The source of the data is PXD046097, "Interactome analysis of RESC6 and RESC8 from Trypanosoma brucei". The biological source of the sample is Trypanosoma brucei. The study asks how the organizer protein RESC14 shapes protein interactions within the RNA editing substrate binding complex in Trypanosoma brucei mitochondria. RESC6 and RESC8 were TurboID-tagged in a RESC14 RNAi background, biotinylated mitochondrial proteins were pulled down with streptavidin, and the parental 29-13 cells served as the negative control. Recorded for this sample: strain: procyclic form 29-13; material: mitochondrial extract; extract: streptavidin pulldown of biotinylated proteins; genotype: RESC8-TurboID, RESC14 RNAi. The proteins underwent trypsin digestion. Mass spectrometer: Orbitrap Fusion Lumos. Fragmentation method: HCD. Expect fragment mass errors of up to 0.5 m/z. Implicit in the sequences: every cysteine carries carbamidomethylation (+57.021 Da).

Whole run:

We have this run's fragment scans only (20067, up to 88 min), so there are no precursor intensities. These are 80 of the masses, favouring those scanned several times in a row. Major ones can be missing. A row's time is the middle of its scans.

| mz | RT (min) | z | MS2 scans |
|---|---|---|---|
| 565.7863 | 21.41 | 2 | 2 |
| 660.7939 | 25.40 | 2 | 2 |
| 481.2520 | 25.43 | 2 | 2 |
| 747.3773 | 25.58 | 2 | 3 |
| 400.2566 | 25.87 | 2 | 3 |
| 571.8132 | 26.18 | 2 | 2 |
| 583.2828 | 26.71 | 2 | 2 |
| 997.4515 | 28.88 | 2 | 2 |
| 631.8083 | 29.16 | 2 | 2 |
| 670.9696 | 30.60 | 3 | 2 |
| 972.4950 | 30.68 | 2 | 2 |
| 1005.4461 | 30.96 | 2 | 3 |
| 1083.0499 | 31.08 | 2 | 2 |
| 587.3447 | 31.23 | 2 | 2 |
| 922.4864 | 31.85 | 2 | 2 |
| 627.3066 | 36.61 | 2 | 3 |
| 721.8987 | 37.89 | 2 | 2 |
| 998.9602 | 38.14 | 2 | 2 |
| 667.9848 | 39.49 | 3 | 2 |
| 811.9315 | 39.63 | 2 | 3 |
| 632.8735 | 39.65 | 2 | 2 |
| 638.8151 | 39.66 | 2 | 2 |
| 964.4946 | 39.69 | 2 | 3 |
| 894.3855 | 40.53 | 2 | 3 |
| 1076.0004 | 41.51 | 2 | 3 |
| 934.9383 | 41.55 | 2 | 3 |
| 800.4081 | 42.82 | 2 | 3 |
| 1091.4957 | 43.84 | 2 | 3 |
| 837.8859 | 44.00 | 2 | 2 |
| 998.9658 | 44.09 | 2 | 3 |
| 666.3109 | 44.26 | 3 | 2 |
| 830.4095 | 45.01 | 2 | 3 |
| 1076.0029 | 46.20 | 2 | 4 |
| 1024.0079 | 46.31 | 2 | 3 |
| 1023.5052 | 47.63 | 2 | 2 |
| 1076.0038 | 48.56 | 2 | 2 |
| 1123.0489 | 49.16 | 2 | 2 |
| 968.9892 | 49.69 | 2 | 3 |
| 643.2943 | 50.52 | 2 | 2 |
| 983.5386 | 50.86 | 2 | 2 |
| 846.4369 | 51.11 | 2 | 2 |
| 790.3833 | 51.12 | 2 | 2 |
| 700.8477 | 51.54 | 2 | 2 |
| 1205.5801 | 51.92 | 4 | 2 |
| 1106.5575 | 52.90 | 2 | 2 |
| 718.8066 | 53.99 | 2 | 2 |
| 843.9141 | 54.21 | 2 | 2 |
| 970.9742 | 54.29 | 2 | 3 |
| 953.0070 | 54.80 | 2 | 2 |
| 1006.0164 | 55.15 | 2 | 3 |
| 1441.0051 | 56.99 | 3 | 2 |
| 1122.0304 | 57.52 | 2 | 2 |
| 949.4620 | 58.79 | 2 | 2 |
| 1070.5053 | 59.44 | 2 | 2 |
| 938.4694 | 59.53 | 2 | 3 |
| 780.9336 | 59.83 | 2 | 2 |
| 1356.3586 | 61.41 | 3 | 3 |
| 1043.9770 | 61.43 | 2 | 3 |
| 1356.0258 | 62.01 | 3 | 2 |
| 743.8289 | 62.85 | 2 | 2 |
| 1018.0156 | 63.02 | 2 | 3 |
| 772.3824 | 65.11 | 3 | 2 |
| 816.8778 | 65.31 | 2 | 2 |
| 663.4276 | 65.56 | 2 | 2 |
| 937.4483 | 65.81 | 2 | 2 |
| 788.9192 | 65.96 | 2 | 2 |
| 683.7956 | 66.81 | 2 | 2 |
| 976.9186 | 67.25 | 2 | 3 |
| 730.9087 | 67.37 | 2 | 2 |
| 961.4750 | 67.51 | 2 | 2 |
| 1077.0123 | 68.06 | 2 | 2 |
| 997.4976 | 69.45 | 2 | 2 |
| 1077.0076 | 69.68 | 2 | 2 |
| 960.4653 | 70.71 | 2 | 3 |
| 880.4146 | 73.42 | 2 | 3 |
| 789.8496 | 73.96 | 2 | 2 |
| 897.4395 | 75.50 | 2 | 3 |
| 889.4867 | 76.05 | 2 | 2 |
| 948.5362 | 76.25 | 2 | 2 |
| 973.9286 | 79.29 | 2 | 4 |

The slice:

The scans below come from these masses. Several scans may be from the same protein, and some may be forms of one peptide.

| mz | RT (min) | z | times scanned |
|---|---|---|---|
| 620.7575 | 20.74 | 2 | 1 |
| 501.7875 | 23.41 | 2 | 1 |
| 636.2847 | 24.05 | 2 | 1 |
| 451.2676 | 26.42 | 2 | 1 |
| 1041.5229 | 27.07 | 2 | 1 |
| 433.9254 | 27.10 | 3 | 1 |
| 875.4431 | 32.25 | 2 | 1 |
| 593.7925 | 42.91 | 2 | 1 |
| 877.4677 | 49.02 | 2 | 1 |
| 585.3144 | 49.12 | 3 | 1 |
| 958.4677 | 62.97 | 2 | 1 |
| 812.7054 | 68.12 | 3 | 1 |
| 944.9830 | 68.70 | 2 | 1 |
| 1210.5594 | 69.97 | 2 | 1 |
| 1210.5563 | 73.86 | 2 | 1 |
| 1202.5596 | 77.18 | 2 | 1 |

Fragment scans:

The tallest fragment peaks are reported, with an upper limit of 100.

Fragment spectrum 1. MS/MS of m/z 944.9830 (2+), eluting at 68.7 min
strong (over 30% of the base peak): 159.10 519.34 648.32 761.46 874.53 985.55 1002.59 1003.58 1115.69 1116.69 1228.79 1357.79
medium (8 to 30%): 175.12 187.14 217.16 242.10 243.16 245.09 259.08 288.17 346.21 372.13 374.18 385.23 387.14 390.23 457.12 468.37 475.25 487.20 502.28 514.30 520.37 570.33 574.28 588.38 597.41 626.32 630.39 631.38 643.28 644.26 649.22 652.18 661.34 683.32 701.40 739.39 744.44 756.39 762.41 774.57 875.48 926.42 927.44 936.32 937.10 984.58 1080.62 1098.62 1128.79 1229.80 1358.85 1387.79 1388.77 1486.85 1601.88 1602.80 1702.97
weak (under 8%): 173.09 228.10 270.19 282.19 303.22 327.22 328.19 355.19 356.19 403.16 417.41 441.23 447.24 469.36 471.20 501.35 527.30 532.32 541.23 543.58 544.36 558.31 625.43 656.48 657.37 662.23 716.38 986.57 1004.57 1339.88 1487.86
Call: SVTDEELLQLIEESQR
Confidence in the match: 99%
From: EF-hand domain-containing protein (Tb11.01.0480, Q384L3)
Marked peaks: y(1)+ at 175.12 | y(2)+ at 303.22 | y(3)+ at 390.23 | y(4)+ at 519.34 | y(5)+ at 648.32 | y(6)+ at 761.46 | y(7)+ at 874.53 | y(8)+ at 1002.59 | y(9)+ at 1115.69 | y(9)++ at 558.31 | y(10)+ at 1228.79 | y(11)+ at 1357.79 | y(12)+ at 1486.85 | y(13)+ at 1601.88 | y(14)+ at 1702.97 | b(2)+ at 187.14 | b(3)+ at 288.17 | b(4)+ at 403.16 | b(5)+ at 532.32 | b(6)+ at 661.34 | y(4)-H2O+ at 501.35 | y(5)-H2O+ at 630.39 | y(5)-NH3+ at 631.38 | y(8)-H2O+ at 984.58 | y(8)-NH3+ at 985.55 | y(9)-NH3+ at 1098.62 | y(11)-H2O+ at 1339.88 | b(3)-H2O+ at 270.19 | b(4)-H2O+ at 385.23 | b(5)-H2O+ at 514.30 | b(6)-H2O+ at 643.28 | b(7)-H2O+ at 756.39 | a(2)+ at 159.10 | parent-H2O++ at 936.32 | y(4)+ 13C at 520.37 | b(6)-H2O+ 13C at 644.26 | y(5)+ 13C at 649.22 | y(6)+ 13C at 762.41 | y(7)+ 13C at 875.48 | y(8)-NH3+ 13C at 986.57 | y(8)+ 13C at 1003.58 | y(9)+ 13C at 1116.69 | y(10)+ 13C at 1229.80 | y(11)+ 13C at 1358.85 | y(12)+ 13C at 1487.86 | y(13)+ 13C at 1602.80

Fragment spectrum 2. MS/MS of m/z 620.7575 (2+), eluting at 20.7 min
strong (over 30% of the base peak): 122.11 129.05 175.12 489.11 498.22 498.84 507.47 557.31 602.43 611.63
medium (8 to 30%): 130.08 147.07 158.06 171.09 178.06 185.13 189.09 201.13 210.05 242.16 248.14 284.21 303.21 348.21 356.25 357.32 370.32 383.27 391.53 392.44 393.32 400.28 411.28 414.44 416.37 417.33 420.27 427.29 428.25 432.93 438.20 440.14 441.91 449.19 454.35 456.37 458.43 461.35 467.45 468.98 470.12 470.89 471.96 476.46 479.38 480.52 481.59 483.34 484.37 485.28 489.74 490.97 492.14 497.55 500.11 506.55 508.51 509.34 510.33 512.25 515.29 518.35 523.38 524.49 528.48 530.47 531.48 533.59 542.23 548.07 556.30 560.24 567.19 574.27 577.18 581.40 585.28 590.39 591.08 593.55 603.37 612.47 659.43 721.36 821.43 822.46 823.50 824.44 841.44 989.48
Call: none found

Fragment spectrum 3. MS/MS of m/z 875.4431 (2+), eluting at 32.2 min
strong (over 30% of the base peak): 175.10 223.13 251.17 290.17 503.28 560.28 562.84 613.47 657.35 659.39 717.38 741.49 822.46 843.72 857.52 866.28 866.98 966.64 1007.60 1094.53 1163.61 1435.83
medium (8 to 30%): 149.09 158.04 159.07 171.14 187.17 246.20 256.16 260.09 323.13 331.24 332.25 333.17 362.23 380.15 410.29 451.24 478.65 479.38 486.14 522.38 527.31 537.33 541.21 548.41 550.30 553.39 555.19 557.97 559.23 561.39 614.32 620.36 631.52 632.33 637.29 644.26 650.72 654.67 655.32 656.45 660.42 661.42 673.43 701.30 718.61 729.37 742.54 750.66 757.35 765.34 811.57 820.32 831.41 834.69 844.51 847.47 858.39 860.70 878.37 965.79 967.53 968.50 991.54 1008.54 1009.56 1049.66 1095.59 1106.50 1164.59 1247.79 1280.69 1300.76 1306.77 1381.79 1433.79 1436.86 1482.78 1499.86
Call: HLEAGEM[Oxidation]PKPPQPFR
Confidence in the match: 99%
From: STOP axonemal protein (Tb08.11J15.480, Q57YM5)
Marked peaks: y(1)+ at 175.10 | y(5)+ at 644.26 | y(6)+ at 741.49 | y(8)+ at 966.64 | y(13)+ at 1499.86 | y(13)++ at 750.66 | b(2)+ at 251.17 | b(3)+ at 380.15 | b(4)+ at 451.24 | b(6)+ at 637.29 | b(9)+ at 1009.56 | b(10)+ at 1106.50 | y(1)-NH3+ at 158.04 | y(13)-NH3+ at 1482.78 | b(3)-H2O+ at 362.23 | b(9)-H2O+ at 991.54 | a(2)+ at 223.13 | parent-H2O++ at 866.28 | y(6)+ 13C at 742.54 | y(8)+ 13C at 967.53

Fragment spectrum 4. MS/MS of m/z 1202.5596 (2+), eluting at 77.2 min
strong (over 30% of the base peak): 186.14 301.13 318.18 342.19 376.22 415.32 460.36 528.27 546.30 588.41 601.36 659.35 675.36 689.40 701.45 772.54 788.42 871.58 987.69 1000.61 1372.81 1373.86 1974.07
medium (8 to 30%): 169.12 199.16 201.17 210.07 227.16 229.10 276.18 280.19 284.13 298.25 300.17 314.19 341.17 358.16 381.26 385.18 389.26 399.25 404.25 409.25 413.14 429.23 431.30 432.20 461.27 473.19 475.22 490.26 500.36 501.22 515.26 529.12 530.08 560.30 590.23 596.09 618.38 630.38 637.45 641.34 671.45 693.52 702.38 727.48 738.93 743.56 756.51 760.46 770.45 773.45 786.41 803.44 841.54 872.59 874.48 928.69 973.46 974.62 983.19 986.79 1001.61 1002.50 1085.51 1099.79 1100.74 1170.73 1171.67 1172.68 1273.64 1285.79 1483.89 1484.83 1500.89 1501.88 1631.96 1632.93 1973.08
Call: NADMPEDMQSDAVEVALQALEK
Confidence in the match: 99%
From: Dynein light chain (Tb11.0845, Q4FKD8)
Marked peaks: y(2)+ at 276.18 | y(3)+ at 389.26 | y(4)+ at 460.36 | y(5)+ at 588.41 | y(6)+ at 701.45 | y(7)+ at 772.54 | y(8)+ at 871.58 | y(9)+ at 1000.61 | y(10)+ at 1099.79 | y(11)+ at 1170.73 | y(12)+ at 1285.79 | y(13)+ at 1372.81 | y(14)+ at 1500.89 | y(15)+ at 1631.96 | y(18)+ at 1973.08 | b(2)+ at 186.14 | b(3)+ at 301.13 | b(4)+ at 432.20 | b(2)-NH3+ at 169.12 | b(3)-NH3+ at 284.13 | b(6)-NH3+ at 641.34 | a(4)+ at 404.25 | a(6)+ at 630.38 | y(4)+ 13C at 461.27 | y(6)+ 13C at 702.38 | y(8)+ 13C at 872.59 | y(9)+ 13C at 1001.61 | y(10)+ 13C at 1100.74 | y(11)+ 13C at 1171.67 | y(13)+ 13C at 1373.86 | y(14)+ 13C at 1501.88 | y(15)+ 13C at 1632.93 | y(18)+ 13C at 1974.07

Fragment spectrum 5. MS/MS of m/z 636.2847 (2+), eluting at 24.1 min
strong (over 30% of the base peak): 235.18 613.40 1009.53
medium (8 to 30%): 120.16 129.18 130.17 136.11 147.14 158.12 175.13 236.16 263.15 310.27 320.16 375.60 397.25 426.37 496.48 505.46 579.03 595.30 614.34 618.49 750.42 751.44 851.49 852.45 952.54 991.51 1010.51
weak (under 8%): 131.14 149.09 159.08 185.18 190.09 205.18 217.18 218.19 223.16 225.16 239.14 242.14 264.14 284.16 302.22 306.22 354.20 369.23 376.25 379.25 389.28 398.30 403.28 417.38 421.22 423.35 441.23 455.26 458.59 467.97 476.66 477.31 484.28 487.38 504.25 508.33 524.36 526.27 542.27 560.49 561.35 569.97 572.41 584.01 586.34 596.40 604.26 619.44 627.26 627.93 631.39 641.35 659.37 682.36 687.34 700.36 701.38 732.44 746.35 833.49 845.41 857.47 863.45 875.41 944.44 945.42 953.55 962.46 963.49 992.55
Call: DFGTTHSESYK
Confidence in the match: 99%
From: STOP axonemal protein (Tb08.11J15.480, Q57YM5)
Marked peaks: y(1)+ at 147.14 | y(2)+ at 310.27 | y(3)+ at 397.25 | y(4)+ at 526.27 | y(5)+ at 613.40 | y(6)+ at 750.42 | y(7)+ at 851.49 | y(7)++ at 426.37 | y(8)+ at 952.54 | y(9)+ at 1009.53 | y(9)++ at 505.46 | y(10)++ at 579.03 | b(2)+ at 263.15 | b(3)+ at 320.16 | b(4)+ at 421.22 | b(6)+ at 659.37 | b(7)+ at 746.35 | b(8)+ at 875.41 | b(9)+ at 962.46 | y(1)-H2O+ at 129.18 | y(3)-H2O+ at 379.25 | y(4)-H2O+ at 508.33 | y(5)-H2O+ at 595.30 | y(6)-H2O+ at 732.44 | y(7)-H2O+ at 833.49 | y(9)-H2O+ at 991.51 | y(9)-H2O++ at 496.48 | b(3)-H2O+ at 302.22 | b(4)-H2O+ at 403.28 | b(5)-H2O+ at 504.25 | b(6)-H2O+ at 641.35 | b(8)-H2O+ at 857.47 | b(9)-H2O+ at 944.44 | a(2)+ at 235.18 | a(6)+ at 631.39 | immonium F at 120.16 | immonium Y at 136.11 | y(3)+ 13C at 398.30 | y(5)+ 13C at 614.34 | y(6)+ 13C at 751.44 | y(7)+ 13C at 852.45 | b(9)-H2O+ 13C at 945.42 | y(8)+ 13C at 953.55 | b(9)+ 13C at 963.49 | y(9)+ 13C at 1010.51

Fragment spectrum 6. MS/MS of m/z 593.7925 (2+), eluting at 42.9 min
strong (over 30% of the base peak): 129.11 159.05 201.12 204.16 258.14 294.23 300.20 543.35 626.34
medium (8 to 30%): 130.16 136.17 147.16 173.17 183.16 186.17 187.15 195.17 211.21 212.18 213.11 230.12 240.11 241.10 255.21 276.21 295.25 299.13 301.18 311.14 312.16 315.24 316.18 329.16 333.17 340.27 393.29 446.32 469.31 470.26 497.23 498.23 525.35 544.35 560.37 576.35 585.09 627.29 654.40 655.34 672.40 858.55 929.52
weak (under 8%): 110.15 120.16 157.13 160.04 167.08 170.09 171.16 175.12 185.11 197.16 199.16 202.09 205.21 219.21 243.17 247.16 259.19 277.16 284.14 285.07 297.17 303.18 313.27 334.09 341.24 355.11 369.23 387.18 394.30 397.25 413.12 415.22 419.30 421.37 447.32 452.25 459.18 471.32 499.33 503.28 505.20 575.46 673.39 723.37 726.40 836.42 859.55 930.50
Call: QEAWEPLEGK
Confidence in the match: 99%
From: STOP axonemal protein (Tb08.11J15.480, Q57YM5)
Marked peaks: y(1)+ at 147.16 | y(2)+ at 204.16 | y(3)+ at 333.17 | y(4)+ at 446.32 | y(5)+ at 543.35 | y(6)+ at 672.40 | y(7)+ at 858.55 | y(8)+ at 929.52 | b(2)+ at 258.14 | b(3)+ at 329.16 | y(1)-H2O+ at 129.11 | y(2)-H2O+ at 186.17 | y(2)-NH3+ at 187.15 | y(3)-H2O+ at 315.24 | y(5)-H2O+ at 525.35 | y(6)-H2O+ at 654.40 | b(2)-H2O+ at 240.11 | b(3)-H2O+ at 311.14 | b(4)-H2O+ at 497.23 | b(4)-NH3+ at 498.23 | b(5)-H2O+ at 626.34 | b(6)-H2O+ at 723.37 | b(7)-H2O+ at 836.42 | a(2)+ at 230.12 | parent-H2O++ at 585.09 | immonium W at 159.05 | b(4)-NH3+ 13C at 499.33 | y(5)+ 13C at 544.35 | y(6)+ 13C at 673.39 | y(7)+ 13C at 859.55 | y(8)+ 13C at 930.50

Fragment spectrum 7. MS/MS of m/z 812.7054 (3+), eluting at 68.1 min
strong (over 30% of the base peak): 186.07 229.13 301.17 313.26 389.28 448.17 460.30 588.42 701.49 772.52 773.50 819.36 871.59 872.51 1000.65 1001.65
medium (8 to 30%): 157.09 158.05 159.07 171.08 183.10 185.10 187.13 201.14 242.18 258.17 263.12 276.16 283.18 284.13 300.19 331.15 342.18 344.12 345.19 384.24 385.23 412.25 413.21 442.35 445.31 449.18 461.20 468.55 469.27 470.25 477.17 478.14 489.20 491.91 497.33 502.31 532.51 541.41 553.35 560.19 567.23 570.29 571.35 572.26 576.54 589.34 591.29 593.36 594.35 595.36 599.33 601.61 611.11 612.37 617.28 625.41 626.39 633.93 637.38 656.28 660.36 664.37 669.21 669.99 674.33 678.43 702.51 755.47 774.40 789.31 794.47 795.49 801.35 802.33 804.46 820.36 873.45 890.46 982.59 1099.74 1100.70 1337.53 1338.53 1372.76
Against scan 4, this peptide measures about 31.99 Da heavier. Recurring here: scan 4's y(4)+, y(5)+, y(6)+, y(7)+, y(8)+, y(9)+, y(10)+ and y(13)+.
Call: NADM[Oxidation]PEDM[Oxidation]QSDAVEVALQALEK
Confidence in the match: 99%
From: Dynein light chain (Tb11.0845, Q4FKD8)
Marked peaks: y(2)+ at 276.16 | y(3)+ at 389.28 | y(4)+ at 460.30 | y(5)+ at 588.42 | y(6)+ at 701.49 | y(7)+ at 772.52 | y(8)+ at 871.59 | y(9)+ at 1000.65 | y(10)+ at 1099.74 | y(13)+ at 1372.76 | b(2)+ at 186.07 | b(3)+ at 301.17 | b(4)+ at 448.17 | b(6)+ at 674.33 | b(7)+ at 789.31 | b(11)++ at 633.93 | b(12)+ at 1337.53 | b(12)++ at 669.21 | y(2)-H2O+ at 258.17 | y(4)-H2O+ at 442.35 | y(5)-NH3+ at 571.35 | y(7)-NH3+ at 755.47 | y(9)-H2O+ at 982.59 | b(3)-H2O+ at 283.18 | b(6)-H2O+ at 656.28 | b(4)+ 13C at 449.18 | y(4)+ 13C at 461.20 | y(5)+ 13C at 589.34 | y(6)+ 13C at 702.51 | y(7)+ 13C at 773.50 | y(9)+ 13C at 1001.65 | y(10)+ 13C at 1100.70 | b(12)+ 13C at 1338.53

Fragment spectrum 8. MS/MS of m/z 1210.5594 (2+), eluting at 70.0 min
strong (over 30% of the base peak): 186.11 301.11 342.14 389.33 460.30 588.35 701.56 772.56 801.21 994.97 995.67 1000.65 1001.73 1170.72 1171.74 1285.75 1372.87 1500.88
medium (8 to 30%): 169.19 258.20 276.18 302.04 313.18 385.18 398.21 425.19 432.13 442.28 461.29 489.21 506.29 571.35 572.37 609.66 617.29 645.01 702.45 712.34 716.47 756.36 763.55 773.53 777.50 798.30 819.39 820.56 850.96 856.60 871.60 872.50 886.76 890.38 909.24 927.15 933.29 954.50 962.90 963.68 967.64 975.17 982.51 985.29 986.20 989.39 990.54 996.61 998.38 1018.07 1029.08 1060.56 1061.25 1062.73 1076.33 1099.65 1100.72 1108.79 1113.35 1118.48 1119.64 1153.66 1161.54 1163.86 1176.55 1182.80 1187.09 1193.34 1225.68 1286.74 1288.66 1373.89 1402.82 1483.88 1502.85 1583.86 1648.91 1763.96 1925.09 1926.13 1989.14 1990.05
Against scan 7, this peptide measures about 15.99 Da lighter. The peaks in common include scan 7's y(4)+, y(5)+, y(6)+, y(7)+, y(8)+, y(9)+, y(10)+ and y(13)+. Moved by the same mass: that scan's b(4)+ to 432.13.
Call: NADMPEDM[Oxidation]QSDAVEVALQALEK
Confidence in the match: 99%
From: Dynein light chain (Tb11.0845, Q4FKD8)
Marked peaks: y(2)+ at 276.18 | y(3)+ at 389.33 | y(4)+ at 460.30 | y(5)+ at 588.35 | y(6)+ at 701.56 | y(7)+ at 772.56 | y(8)+ at 871.60 | y(9)+ at 1000.65 | y(10)+ at 1099.65 | y(11)+ at 1170.72 | y(12)+ at 1285.75 | y(13)+ at 1372.87 | y(14)+ at 1500.88 | y(18)+ at 1989.14 | y(18)++ at 994.97 | y(19)++ at 1060.56 | b(2)+ at 186.11 | b(3)+ at 301.11 | b(4)+ at 432.13 | y(2)-H2O+ at 258.20 | y(4)-H2O+ at 442.28 | y(5)-NH3+ at 571.35 | b(2)-NH3+ at 169.19 | b(7)-NH3+ at 756.36 | b(10)-NH3+ at 1118.48 | y(11)-NH3+ or y(21)++ at 1153.66 | y(4)+ 13C at 461.29 | y(6)+ 13C at 702.45 | y(7)+ 13C at 773.53 | y(9)+ 13C at 1001.73 | b(10)-NH3+ 13C at 1119.64 | y(12)+ 13C at 1286.74 | y(13)+ 13C at 1373.89

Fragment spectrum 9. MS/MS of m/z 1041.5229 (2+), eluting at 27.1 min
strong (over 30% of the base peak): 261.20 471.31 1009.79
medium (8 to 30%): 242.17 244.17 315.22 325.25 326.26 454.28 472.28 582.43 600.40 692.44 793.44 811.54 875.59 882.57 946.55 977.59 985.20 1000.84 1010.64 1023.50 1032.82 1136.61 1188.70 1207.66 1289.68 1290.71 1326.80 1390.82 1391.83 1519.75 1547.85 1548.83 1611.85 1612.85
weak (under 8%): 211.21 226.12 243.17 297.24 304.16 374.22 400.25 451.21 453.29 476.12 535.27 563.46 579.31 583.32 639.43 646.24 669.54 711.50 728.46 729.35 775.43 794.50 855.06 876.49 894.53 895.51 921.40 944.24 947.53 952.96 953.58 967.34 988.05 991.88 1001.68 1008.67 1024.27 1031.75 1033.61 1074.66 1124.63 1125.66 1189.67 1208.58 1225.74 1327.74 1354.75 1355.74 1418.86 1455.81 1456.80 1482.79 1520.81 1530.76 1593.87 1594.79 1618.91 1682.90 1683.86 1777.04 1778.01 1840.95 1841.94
Call: LKGTYETTNQAM[Oxidation]QEPLNK
Confidence in the match: 99%
From: STOP axonemal protein (Tb08.11J15.480, Q57YM5)
Marked peaks: y(2)+ at 261.20 | y(3)+ at 374.22 | y(4)+ at 471.31 | y(5)+ at 600.40 | y(6)+ at 728.46 | y(7)+ at 875.59 | y(8)+ at 946.55 | y(9)+ at 1074.66 | y(10)+ at 1188.70 | y(11)+ at 1289.68 | y(12)+ at 1390.82 | y(13)+ at 1519.75 | y(14)+ at 1682.90 | y(16)+ at 1840.95 | y(17)++ at 985.20 | b(2)+ at 242.17 | b(4)+ at 400.25 | b(5)+ at 563.46 | b(6)+ at 692.44 | b(7)+ at 793.44 | b(8)+ at 894.53 | b(9)+ at 1008.67 | b(10)+ at 1136.61 | b(11)+ at 1207.66 | b(12)+ at 1354.75 | b(13)+ at 1482.79 | b(14)+ at 1611.85 | y(2)-NH3+ at 244.17 | y(4)-H2O+ at 453.29 | y(4)-NH3+ at 454.28 | y(5)-H2O+ at 582.43 | y(6)-NH3+ at 711.50 | b(7)-H2O+ at 775.43 | b(14)-H2O+ at 1593.87 | b(14)-NH3+ at 1594.79 | parent-H2O++ at 1032.82 | y(4)+ 13C at 472.28 | y(6)+ 13C at 729.35 | b(7)+ 13C at 794.50 | y(8)+ 13C at 947.53 | b(11)+ 13C at 1208.58 | y(11)+ 13C at 1290.71 | b(12)+ 13C at 1355.74 | y(12)+ 13C at 1391.83 | y(13)+ 13C at 1520.81 | b(14)+ 13C at 1612.85 | y(14)+ 13C at 1683.86 | y(16)+ 13C at 1841.94

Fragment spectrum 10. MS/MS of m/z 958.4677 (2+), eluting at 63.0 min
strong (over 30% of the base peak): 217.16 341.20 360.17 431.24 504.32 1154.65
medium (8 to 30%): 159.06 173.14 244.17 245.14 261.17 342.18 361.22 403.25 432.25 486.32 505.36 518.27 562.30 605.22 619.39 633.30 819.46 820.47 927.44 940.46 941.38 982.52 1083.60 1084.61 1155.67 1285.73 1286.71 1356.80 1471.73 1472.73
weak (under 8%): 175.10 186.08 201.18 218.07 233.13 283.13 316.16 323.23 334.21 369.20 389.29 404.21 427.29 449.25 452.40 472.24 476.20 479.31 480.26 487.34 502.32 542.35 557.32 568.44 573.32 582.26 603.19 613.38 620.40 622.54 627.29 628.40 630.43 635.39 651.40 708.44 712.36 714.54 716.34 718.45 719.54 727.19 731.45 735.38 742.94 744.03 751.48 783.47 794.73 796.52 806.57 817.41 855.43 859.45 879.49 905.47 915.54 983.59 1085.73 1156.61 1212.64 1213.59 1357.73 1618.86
Call: SLPFDAMATYTVDYPPK
Confidence in the match: 99%
From: STOP axonemal protein (Tb08.11J15.480, Q57YM5)
Marked peaks: y(2)+ at 244.17 | y(3)+ at 341.20 | y(4)+ at 504.32 | y(5)+ at 619.39 | y(6)+ at 718.45 | y(7)+ at 819.46 | y(8)+ at 982.52 | y(9)+ at 1083.60 | y(10)+ at 1154.65 | y(11)+ at 1285.73 | y(12)+ at 1356.80 | y(13)+ at 1471.73 | y(14)+ at 1618.86 | b(2)+ at 201.18 | y(3)-H2O+ at 323.23 | y(4)-H2O+ at 486.32 | b(4)-H2O+ at 427.29 | b(6)-H2O+ at 613.38 | a(2)+ at 173.14 | y(4)+ 13C at 505.36 | y(8)+ 13C at 983.59 | y(9)+ 13C at 1084.61 | y(10)+ 13C at 1155.67 | y(11)+ 13C at 1286.71 | y(12)+ 13C at 1357.73 | y(13)+ 13C at 1472.73

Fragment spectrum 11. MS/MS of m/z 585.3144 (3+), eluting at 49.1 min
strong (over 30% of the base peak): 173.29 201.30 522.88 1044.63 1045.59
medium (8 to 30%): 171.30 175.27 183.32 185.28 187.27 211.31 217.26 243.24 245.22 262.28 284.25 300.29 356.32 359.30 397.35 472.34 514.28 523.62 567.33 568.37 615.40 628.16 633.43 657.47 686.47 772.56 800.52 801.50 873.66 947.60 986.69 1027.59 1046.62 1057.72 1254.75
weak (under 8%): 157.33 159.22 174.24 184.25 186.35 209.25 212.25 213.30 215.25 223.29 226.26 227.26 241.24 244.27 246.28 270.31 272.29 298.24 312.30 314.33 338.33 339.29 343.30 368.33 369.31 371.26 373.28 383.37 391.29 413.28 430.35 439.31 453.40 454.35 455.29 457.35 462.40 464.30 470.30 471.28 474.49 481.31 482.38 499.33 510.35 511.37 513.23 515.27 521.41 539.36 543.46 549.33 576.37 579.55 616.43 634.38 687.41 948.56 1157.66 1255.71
Call: TVLGEPLPFNATTTHR
Confidence in the match: 99%
From: STOP axonemal protein (Tb08.11J15.480, Q57YM5)
Marked peaks: y(1)+ at 175.27 | y(2)+ at 312.30 | y(3)+ at 413.28 | y(4)+ at 514.28 | y(5)+ at 615.40 | y(6)+ at 686.47 | y(7)+ at 800.52 | y(8)+ at 947.60 | y(8)++ at 474.49 | y(9)+ at 1044.63 | y(9)++ at 522.88 | y(10)+ at 1157.66 | y(11)+ at 1254.75 | y(11)++ at 628.16 | b(2)+ at 201.30 | b(3)+ at 314.33 | b(4)+ at 371.26 | y(9)-NH3+ at 1027.59 | b(5)-H2O+ at 482.38 | a(2)+ at 173.29 | a(5)+ at 472.34 | y(4)+ 13C at 515.27 | y(5)+ 13C at 616.43 | y(6)+ 13C at 687.41 | y(7)+ 13C at 801.50 | y(8)+ 13C at 948.56 | y(9)+ 13C at 1045.59 | y(11)+ 13C at 1255.71

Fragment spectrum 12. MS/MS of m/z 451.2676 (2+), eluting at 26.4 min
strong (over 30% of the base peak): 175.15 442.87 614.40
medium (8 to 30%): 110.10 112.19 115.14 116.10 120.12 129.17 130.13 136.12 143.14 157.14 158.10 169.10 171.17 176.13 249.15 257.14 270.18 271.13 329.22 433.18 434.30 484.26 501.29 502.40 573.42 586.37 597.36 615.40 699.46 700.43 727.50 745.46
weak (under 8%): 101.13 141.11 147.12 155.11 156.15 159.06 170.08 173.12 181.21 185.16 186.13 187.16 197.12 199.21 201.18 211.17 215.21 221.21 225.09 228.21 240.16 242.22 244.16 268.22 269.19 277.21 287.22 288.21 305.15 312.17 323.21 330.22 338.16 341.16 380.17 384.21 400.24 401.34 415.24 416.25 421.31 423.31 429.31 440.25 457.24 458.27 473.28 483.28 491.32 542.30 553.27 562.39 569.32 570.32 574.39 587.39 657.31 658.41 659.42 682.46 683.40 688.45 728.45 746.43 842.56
Call: RGDATLLR
Confidence in the match: 99%
From: STOP axonemal protein (Tb08.11J15.480, Q57YM5)
Marked peaks: y(1)+ at 175.15 | y(2)+ at 288.21 | y(3)+ at 401.34 | y(4)+ at 502.40 | y(5)+ at 573.42 | y(6)+ at 688.45 | y(7)+ at 745.46 | b(3)+ at 329.22 | b(4)+ at 400.24 | b(5)+ at 501.29 | b(6)+ at 614.40 | b(7)+ at 727.50 | y(1)-H2O+ at 157.14 | y(1)-NH3+ at 158.10 | y(2)-H2O+ at 270.18 | b(2)-NH3+ at 197.12 | b(3)-NH3+ at 312.17 | b(5)-H2O+ at 483.28 | b(5)-NH3+ at 484.26 | b(6)-NH3+ at 597.36 | a(1)+ at 129.17 | a(6)+ at 586.37 | a(7)+ at 699.46 | y(5)+ 13C at 574.39 | b(6)+ 13C at 615.40 | y(7)+ 13C at 746.43

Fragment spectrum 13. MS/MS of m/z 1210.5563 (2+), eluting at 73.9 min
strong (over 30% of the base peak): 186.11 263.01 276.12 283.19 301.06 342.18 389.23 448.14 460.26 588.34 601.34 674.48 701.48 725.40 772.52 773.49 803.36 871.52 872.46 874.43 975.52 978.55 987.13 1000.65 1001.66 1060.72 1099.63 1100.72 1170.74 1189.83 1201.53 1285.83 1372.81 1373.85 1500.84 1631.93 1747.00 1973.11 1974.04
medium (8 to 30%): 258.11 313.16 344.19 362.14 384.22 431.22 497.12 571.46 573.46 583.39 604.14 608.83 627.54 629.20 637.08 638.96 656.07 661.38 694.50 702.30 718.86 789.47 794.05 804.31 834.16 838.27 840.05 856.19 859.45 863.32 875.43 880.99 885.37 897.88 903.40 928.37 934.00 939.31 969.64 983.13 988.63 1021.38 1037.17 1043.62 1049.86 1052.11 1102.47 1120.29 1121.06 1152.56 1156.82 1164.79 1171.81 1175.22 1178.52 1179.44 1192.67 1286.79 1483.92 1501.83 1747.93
The same precursor as scan 8, but 4 min later. A modification may sit on another residue here, which would move the fragments between the two sites. The peaks in common include scan 8's y(8)+, y(9)+, y(10)+, y(11)+, y(12)+, y(13)+, y(14)+ and y(19)++.
Call: NADM[Oxidation]PEDMQSDAVEVALQALEK
Confidence in the match: 99%
From: Dynein light chain (Tb11.0845, Q4FKD8)
Marked peaks: y(2)+ at 276.12 | y(3)+ at 389.23 | y(4)+ at 460.26 | y(5)+ at 588.34 | y(6)+ at 701.48 | y(7)+ at 772.52 | y(8)+ at 871.52 | y(9)+ at 1000.65 | y(10)+ at 1099.63 | y(11)+ at 1170.74 | y(12)+ at 1285.83 | y(13)+ at 1372.81 | y(14)+ at 1500.84 | y(15)+ at 1631.93 | y(16)+ at 1747.00 | y(18)+ at 1973.11 | y(18)++ at 987.13 | y(19)++ at 1060.72 | b(2)+ at 186.11 | b(3)+ at 301.06 | b(4)+ at 448.14 | b(6)+ at 674.48 | b(7)+ at 789.47 | y(2)-H2O+ at 258.11 | b(3)-H2O+ at 283.19 | b(4)-NH3+ at 431.22 | b(8)-NH3+ at 903.40 | parent-H2O++ at 1201.53 | y(6)+ 13C at 702.30 | y(7)+ 13C at 773.49 | y(9)+ 13C at 1001.66 | y(10)+ 13C at 1100.72 | y(11)+ 13C at 1171.81 | y(12)+ 13C at 1286.79 | y(13)+ 13C at 1373.85 | y(14)+ 13C at 1501.83 | y(16)+ 13C at 1747.93 | y(18)+ 13C at 1974.04

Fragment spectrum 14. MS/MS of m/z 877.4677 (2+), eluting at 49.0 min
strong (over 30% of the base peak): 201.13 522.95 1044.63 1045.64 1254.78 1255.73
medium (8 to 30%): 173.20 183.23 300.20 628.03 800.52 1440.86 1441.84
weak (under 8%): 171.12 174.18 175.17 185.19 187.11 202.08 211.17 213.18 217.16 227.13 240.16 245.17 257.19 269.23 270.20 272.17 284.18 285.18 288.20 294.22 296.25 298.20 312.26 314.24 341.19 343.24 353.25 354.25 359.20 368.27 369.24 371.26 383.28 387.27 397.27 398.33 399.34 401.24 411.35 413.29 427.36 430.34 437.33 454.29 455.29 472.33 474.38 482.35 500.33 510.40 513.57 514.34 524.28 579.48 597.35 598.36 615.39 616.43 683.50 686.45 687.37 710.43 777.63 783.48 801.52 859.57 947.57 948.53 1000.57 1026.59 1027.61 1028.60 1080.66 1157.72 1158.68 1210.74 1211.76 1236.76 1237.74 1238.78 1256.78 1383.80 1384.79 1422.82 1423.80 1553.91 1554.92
The same neutral mass as scan 11, in a different charge state and at about the same time. Recurring here: scan 11's y(6)+, y(7)+, y(8)+, y(9)+, y(9)++, y(10)+, y(11)+ and y(11)++.
Call: TVLGEPLPFNATTTHR
Confidence in the match: 99%
From: STOP axonemal protein (Tb08.11J15.480, Q57YM5)
Marked peaks: y(1)+ at 175.17 | y(2)+ at 312.26 | y(3)+ at 413.29 | y(4)+ at 514.34 | y(5)+ at 615.39 | y(6)+ at 686.45 | y(7)+ at 800.52 | y(8)+ at 947.57 | y(9)+ at 1044.63 | y(9)++ at 522.95 | y(10)+ at 1157.72 | y(11)+ at 1254.78 | y(11)++ at 628.03 | y(12)+ at 1383.80 | y(13)+ at 1440.86 | y(14)+ at 1553.91 | y(14)++ at 777.63 | b(2)+ at 201.13 | b(3)+ at 314.24 | b(4)+ at 371.26 | b(5)+ at 500.33 | y(2)-H2O+ at 294.22 | y(9)-H2O+ at 1026.59 | y(9)-NH3+ at 1027.61 | y(11)-H2O+ at 1236.76 | y(11)-NH3+ at 1237.74 | y(13)-H2O+ at 1422.82 | b(2)-H2O+ at 183.23 | b(3)-H2O+ at 296.25 | b(4)-H2O+ at 353.25 | b(5)-H2O+ at 482.35 | a(2)+ at 173.20 | a(4)+ at 343.24 | a(5)+ at 472.33 | y(5)+ 13C at 616.43 | y(6)+ 13C at 687.37 | y(7)+ 13C at 801.52 | y(8)+ 13C at 948.53 | y(9)-NH3+ 13C at 1028.60 | y(9)+ 13C at 1045.64 | y(10)+ 13C at 1158.68 | y(11)-NH3+ 13C at 1238.78 | y(11)+ 13C at 1255.73 | y(12)+ 13C at 1384.79 | y(13)+ 13C at 1441.84 | y(14)+ 13C at 1554.92

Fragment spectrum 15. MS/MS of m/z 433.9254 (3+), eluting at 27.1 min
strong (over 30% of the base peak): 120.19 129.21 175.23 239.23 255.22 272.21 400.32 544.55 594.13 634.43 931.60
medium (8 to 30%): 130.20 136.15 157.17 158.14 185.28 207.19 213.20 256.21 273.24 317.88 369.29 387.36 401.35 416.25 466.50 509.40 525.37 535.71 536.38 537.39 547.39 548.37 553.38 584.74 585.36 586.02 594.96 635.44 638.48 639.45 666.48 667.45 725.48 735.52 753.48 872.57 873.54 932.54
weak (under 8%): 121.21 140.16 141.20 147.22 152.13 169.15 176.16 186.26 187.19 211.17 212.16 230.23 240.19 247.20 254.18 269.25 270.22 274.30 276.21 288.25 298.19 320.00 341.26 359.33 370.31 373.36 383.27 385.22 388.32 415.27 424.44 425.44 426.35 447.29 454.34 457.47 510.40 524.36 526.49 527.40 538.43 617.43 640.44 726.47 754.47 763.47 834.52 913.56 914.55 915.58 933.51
Call: IVRPAESFKPR
Confidence in the match: 99%
From: STOP axonemal protein (Tb08.11J15.480, Q57YM5)
Marked peaks: y(1)+ at 175.23 | y(2)+ at 272.21 | y(3)+ at 400.32 | y(4)+ at 547.39 | y(5)+ at 634.43 | y(5)++ at 317.88 | y(6)+ at 763.47 | y(7)+ at 834.52 | y(8)+ at 931.60 | y(9)++ at 544.55 | y(10)++ at 594.13 | b(2)+ at 213.20 | b(3)+ at 369.29 | b(5)+ at 537.39 | b(5)++ at 269.25 | b(6)+ at 666.48 | b(7)+ at 753.48 | y(1)-H2O+ at 157.17 | y(1)-NH3+ at 158.14 | y(2)-H2O+ at 254.18 | y(3)-NH3+ at 383.27 | b(7)-H2O+ at 735.52 | b(3)++ or a(2)+ at 185.28 | y(6)+++ or y(2)-NH3+ at 255.22 | y(8)++ or b(4)+ at 466.50 | immonium F at 120.19 | b(3)+ 13C at 370.31 | y(3)+ 13C at 401.35 | b(5)+ 13C at 538.43 | y(4)+ 13C at 548.37 | y(5)+ 13C at 635.44 | b(6)+ 13C at 667.45 | b(7)+ 13C at 754.47 | y(8)+ 13C at 932.54

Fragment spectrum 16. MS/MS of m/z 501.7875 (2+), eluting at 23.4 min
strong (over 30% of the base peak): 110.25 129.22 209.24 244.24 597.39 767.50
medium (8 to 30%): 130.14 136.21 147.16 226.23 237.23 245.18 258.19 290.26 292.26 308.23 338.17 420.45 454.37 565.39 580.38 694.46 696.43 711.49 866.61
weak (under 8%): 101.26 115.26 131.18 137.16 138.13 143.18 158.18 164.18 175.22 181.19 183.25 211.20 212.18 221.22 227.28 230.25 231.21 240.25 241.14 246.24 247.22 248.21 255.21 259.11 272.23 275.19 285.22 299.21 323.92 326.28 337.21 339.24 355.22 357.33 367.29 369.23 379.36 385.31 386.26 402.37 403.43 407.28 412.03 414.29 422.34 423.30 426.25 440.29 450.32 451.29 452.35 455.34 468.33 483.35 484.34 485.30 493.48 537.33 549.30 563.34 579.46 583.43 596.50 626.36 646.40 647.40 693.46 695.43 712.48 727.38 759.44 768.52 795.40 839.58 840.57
Call: YKQEPLPK
Confidence in the match: 99%
From: STOP axonemal protein (Tb08.11J15.480, Q57YM5)
Marked peaks: y(1)+ at 147.16 | y(2)+ at 244.24 | y(3)+ at 357.33 | y(4)+ at 454.37 | y(5)+ at 583.43 | y(6)+ at 711.49 | b(2)+ at 292.26 | b(4)+ at 549.30 | b(5)+ at 646.40 | b(6)+ at 759.44 | y(1)-H2O+ at 129.22 | y(2)-H2O+ at 226.23 | y(5)-H2O+ at 565.39 | y(6)-H2O+ at 693.46 | y(6)-NH3+ at 694.46 | b(2)-NH3+ at 275.19 | b(3)-H2O+ at 402.37 | y(7)++ or b(3)+ at 420.45 | y(4)+ 13C at 455.34 | y(6)-NH3+ 13C at 695.43 | y(6)+ 13C at 712.48

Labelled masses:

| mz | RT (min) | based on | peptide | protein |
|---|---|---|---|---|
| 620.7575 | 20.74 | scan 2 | not assigned | - |
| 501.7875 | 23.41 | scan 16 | YKQEPLPK | Tb08.11J15.480 |
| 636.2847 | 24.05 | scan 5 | DFGTTHSESYK | Tb08.11J15.480 |
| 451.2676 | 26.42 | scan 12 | RGDATLLR | Tb08.11J15.480 |
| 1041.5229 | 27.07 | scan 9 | LKGTYETTNQAM[Oxidation]QEPLNK | Tb08.11J15.480 |
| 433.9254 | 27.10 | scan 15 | IVRPAESFKPR | Tb08.11J15.480 |
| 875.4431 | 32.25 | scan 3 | HLEAGEM[Oxidation]PKPPQPFR | Tb08.11J15.480 |
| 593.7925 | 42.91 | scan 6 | QEAWEPLEGK | Tb08.11J15.480 |
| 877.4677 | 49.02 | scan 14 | TVLGEPLPFNATTTHR | Tb08.11J15.480 |
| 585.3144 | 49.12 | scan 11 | TVLGEPLPFNATTTHR | Tb08.11J15.480 |
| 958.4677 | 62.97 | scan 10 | SLPFDAMATYTVDYPPK | Tb08.11J15.480 |
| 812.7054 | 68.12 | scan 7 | NADM[Oxidation]PEDM[Oxidation]QSDAVEVALQALEK | Dynein light chain (Q4FKD8) |
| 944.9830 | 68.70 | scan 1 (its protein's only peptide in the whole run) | SVTDEELLQLIEESQR | EF-hand domain-containing protein (Q384L3) (rests on one peptide) |
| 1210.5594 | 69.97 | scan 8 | NADMPEDM[Oxidation]QSDAVEVALQALEK | Dynein light chain (Q4FKD8) |
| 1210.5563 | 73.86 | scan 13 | NADM[Oxidation]PEDMQSDAVEVALQALEK | Dynein light chain (Q4FKD8) |
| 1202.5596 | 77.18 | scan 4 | NADMPEDMQSDAVEVALQALEK | Dynein light chain (Q4FKD8) |

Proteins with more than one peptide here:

- Scans 3, 5, 6, 9, 10, 11, 12, 14, 15 and 16: 9 peptides of STOP axonemal protein (Tb08.11J15.480, Q57YM5). These scans cover residues 79-115, 130-194 and 216-226 of its 266 residues.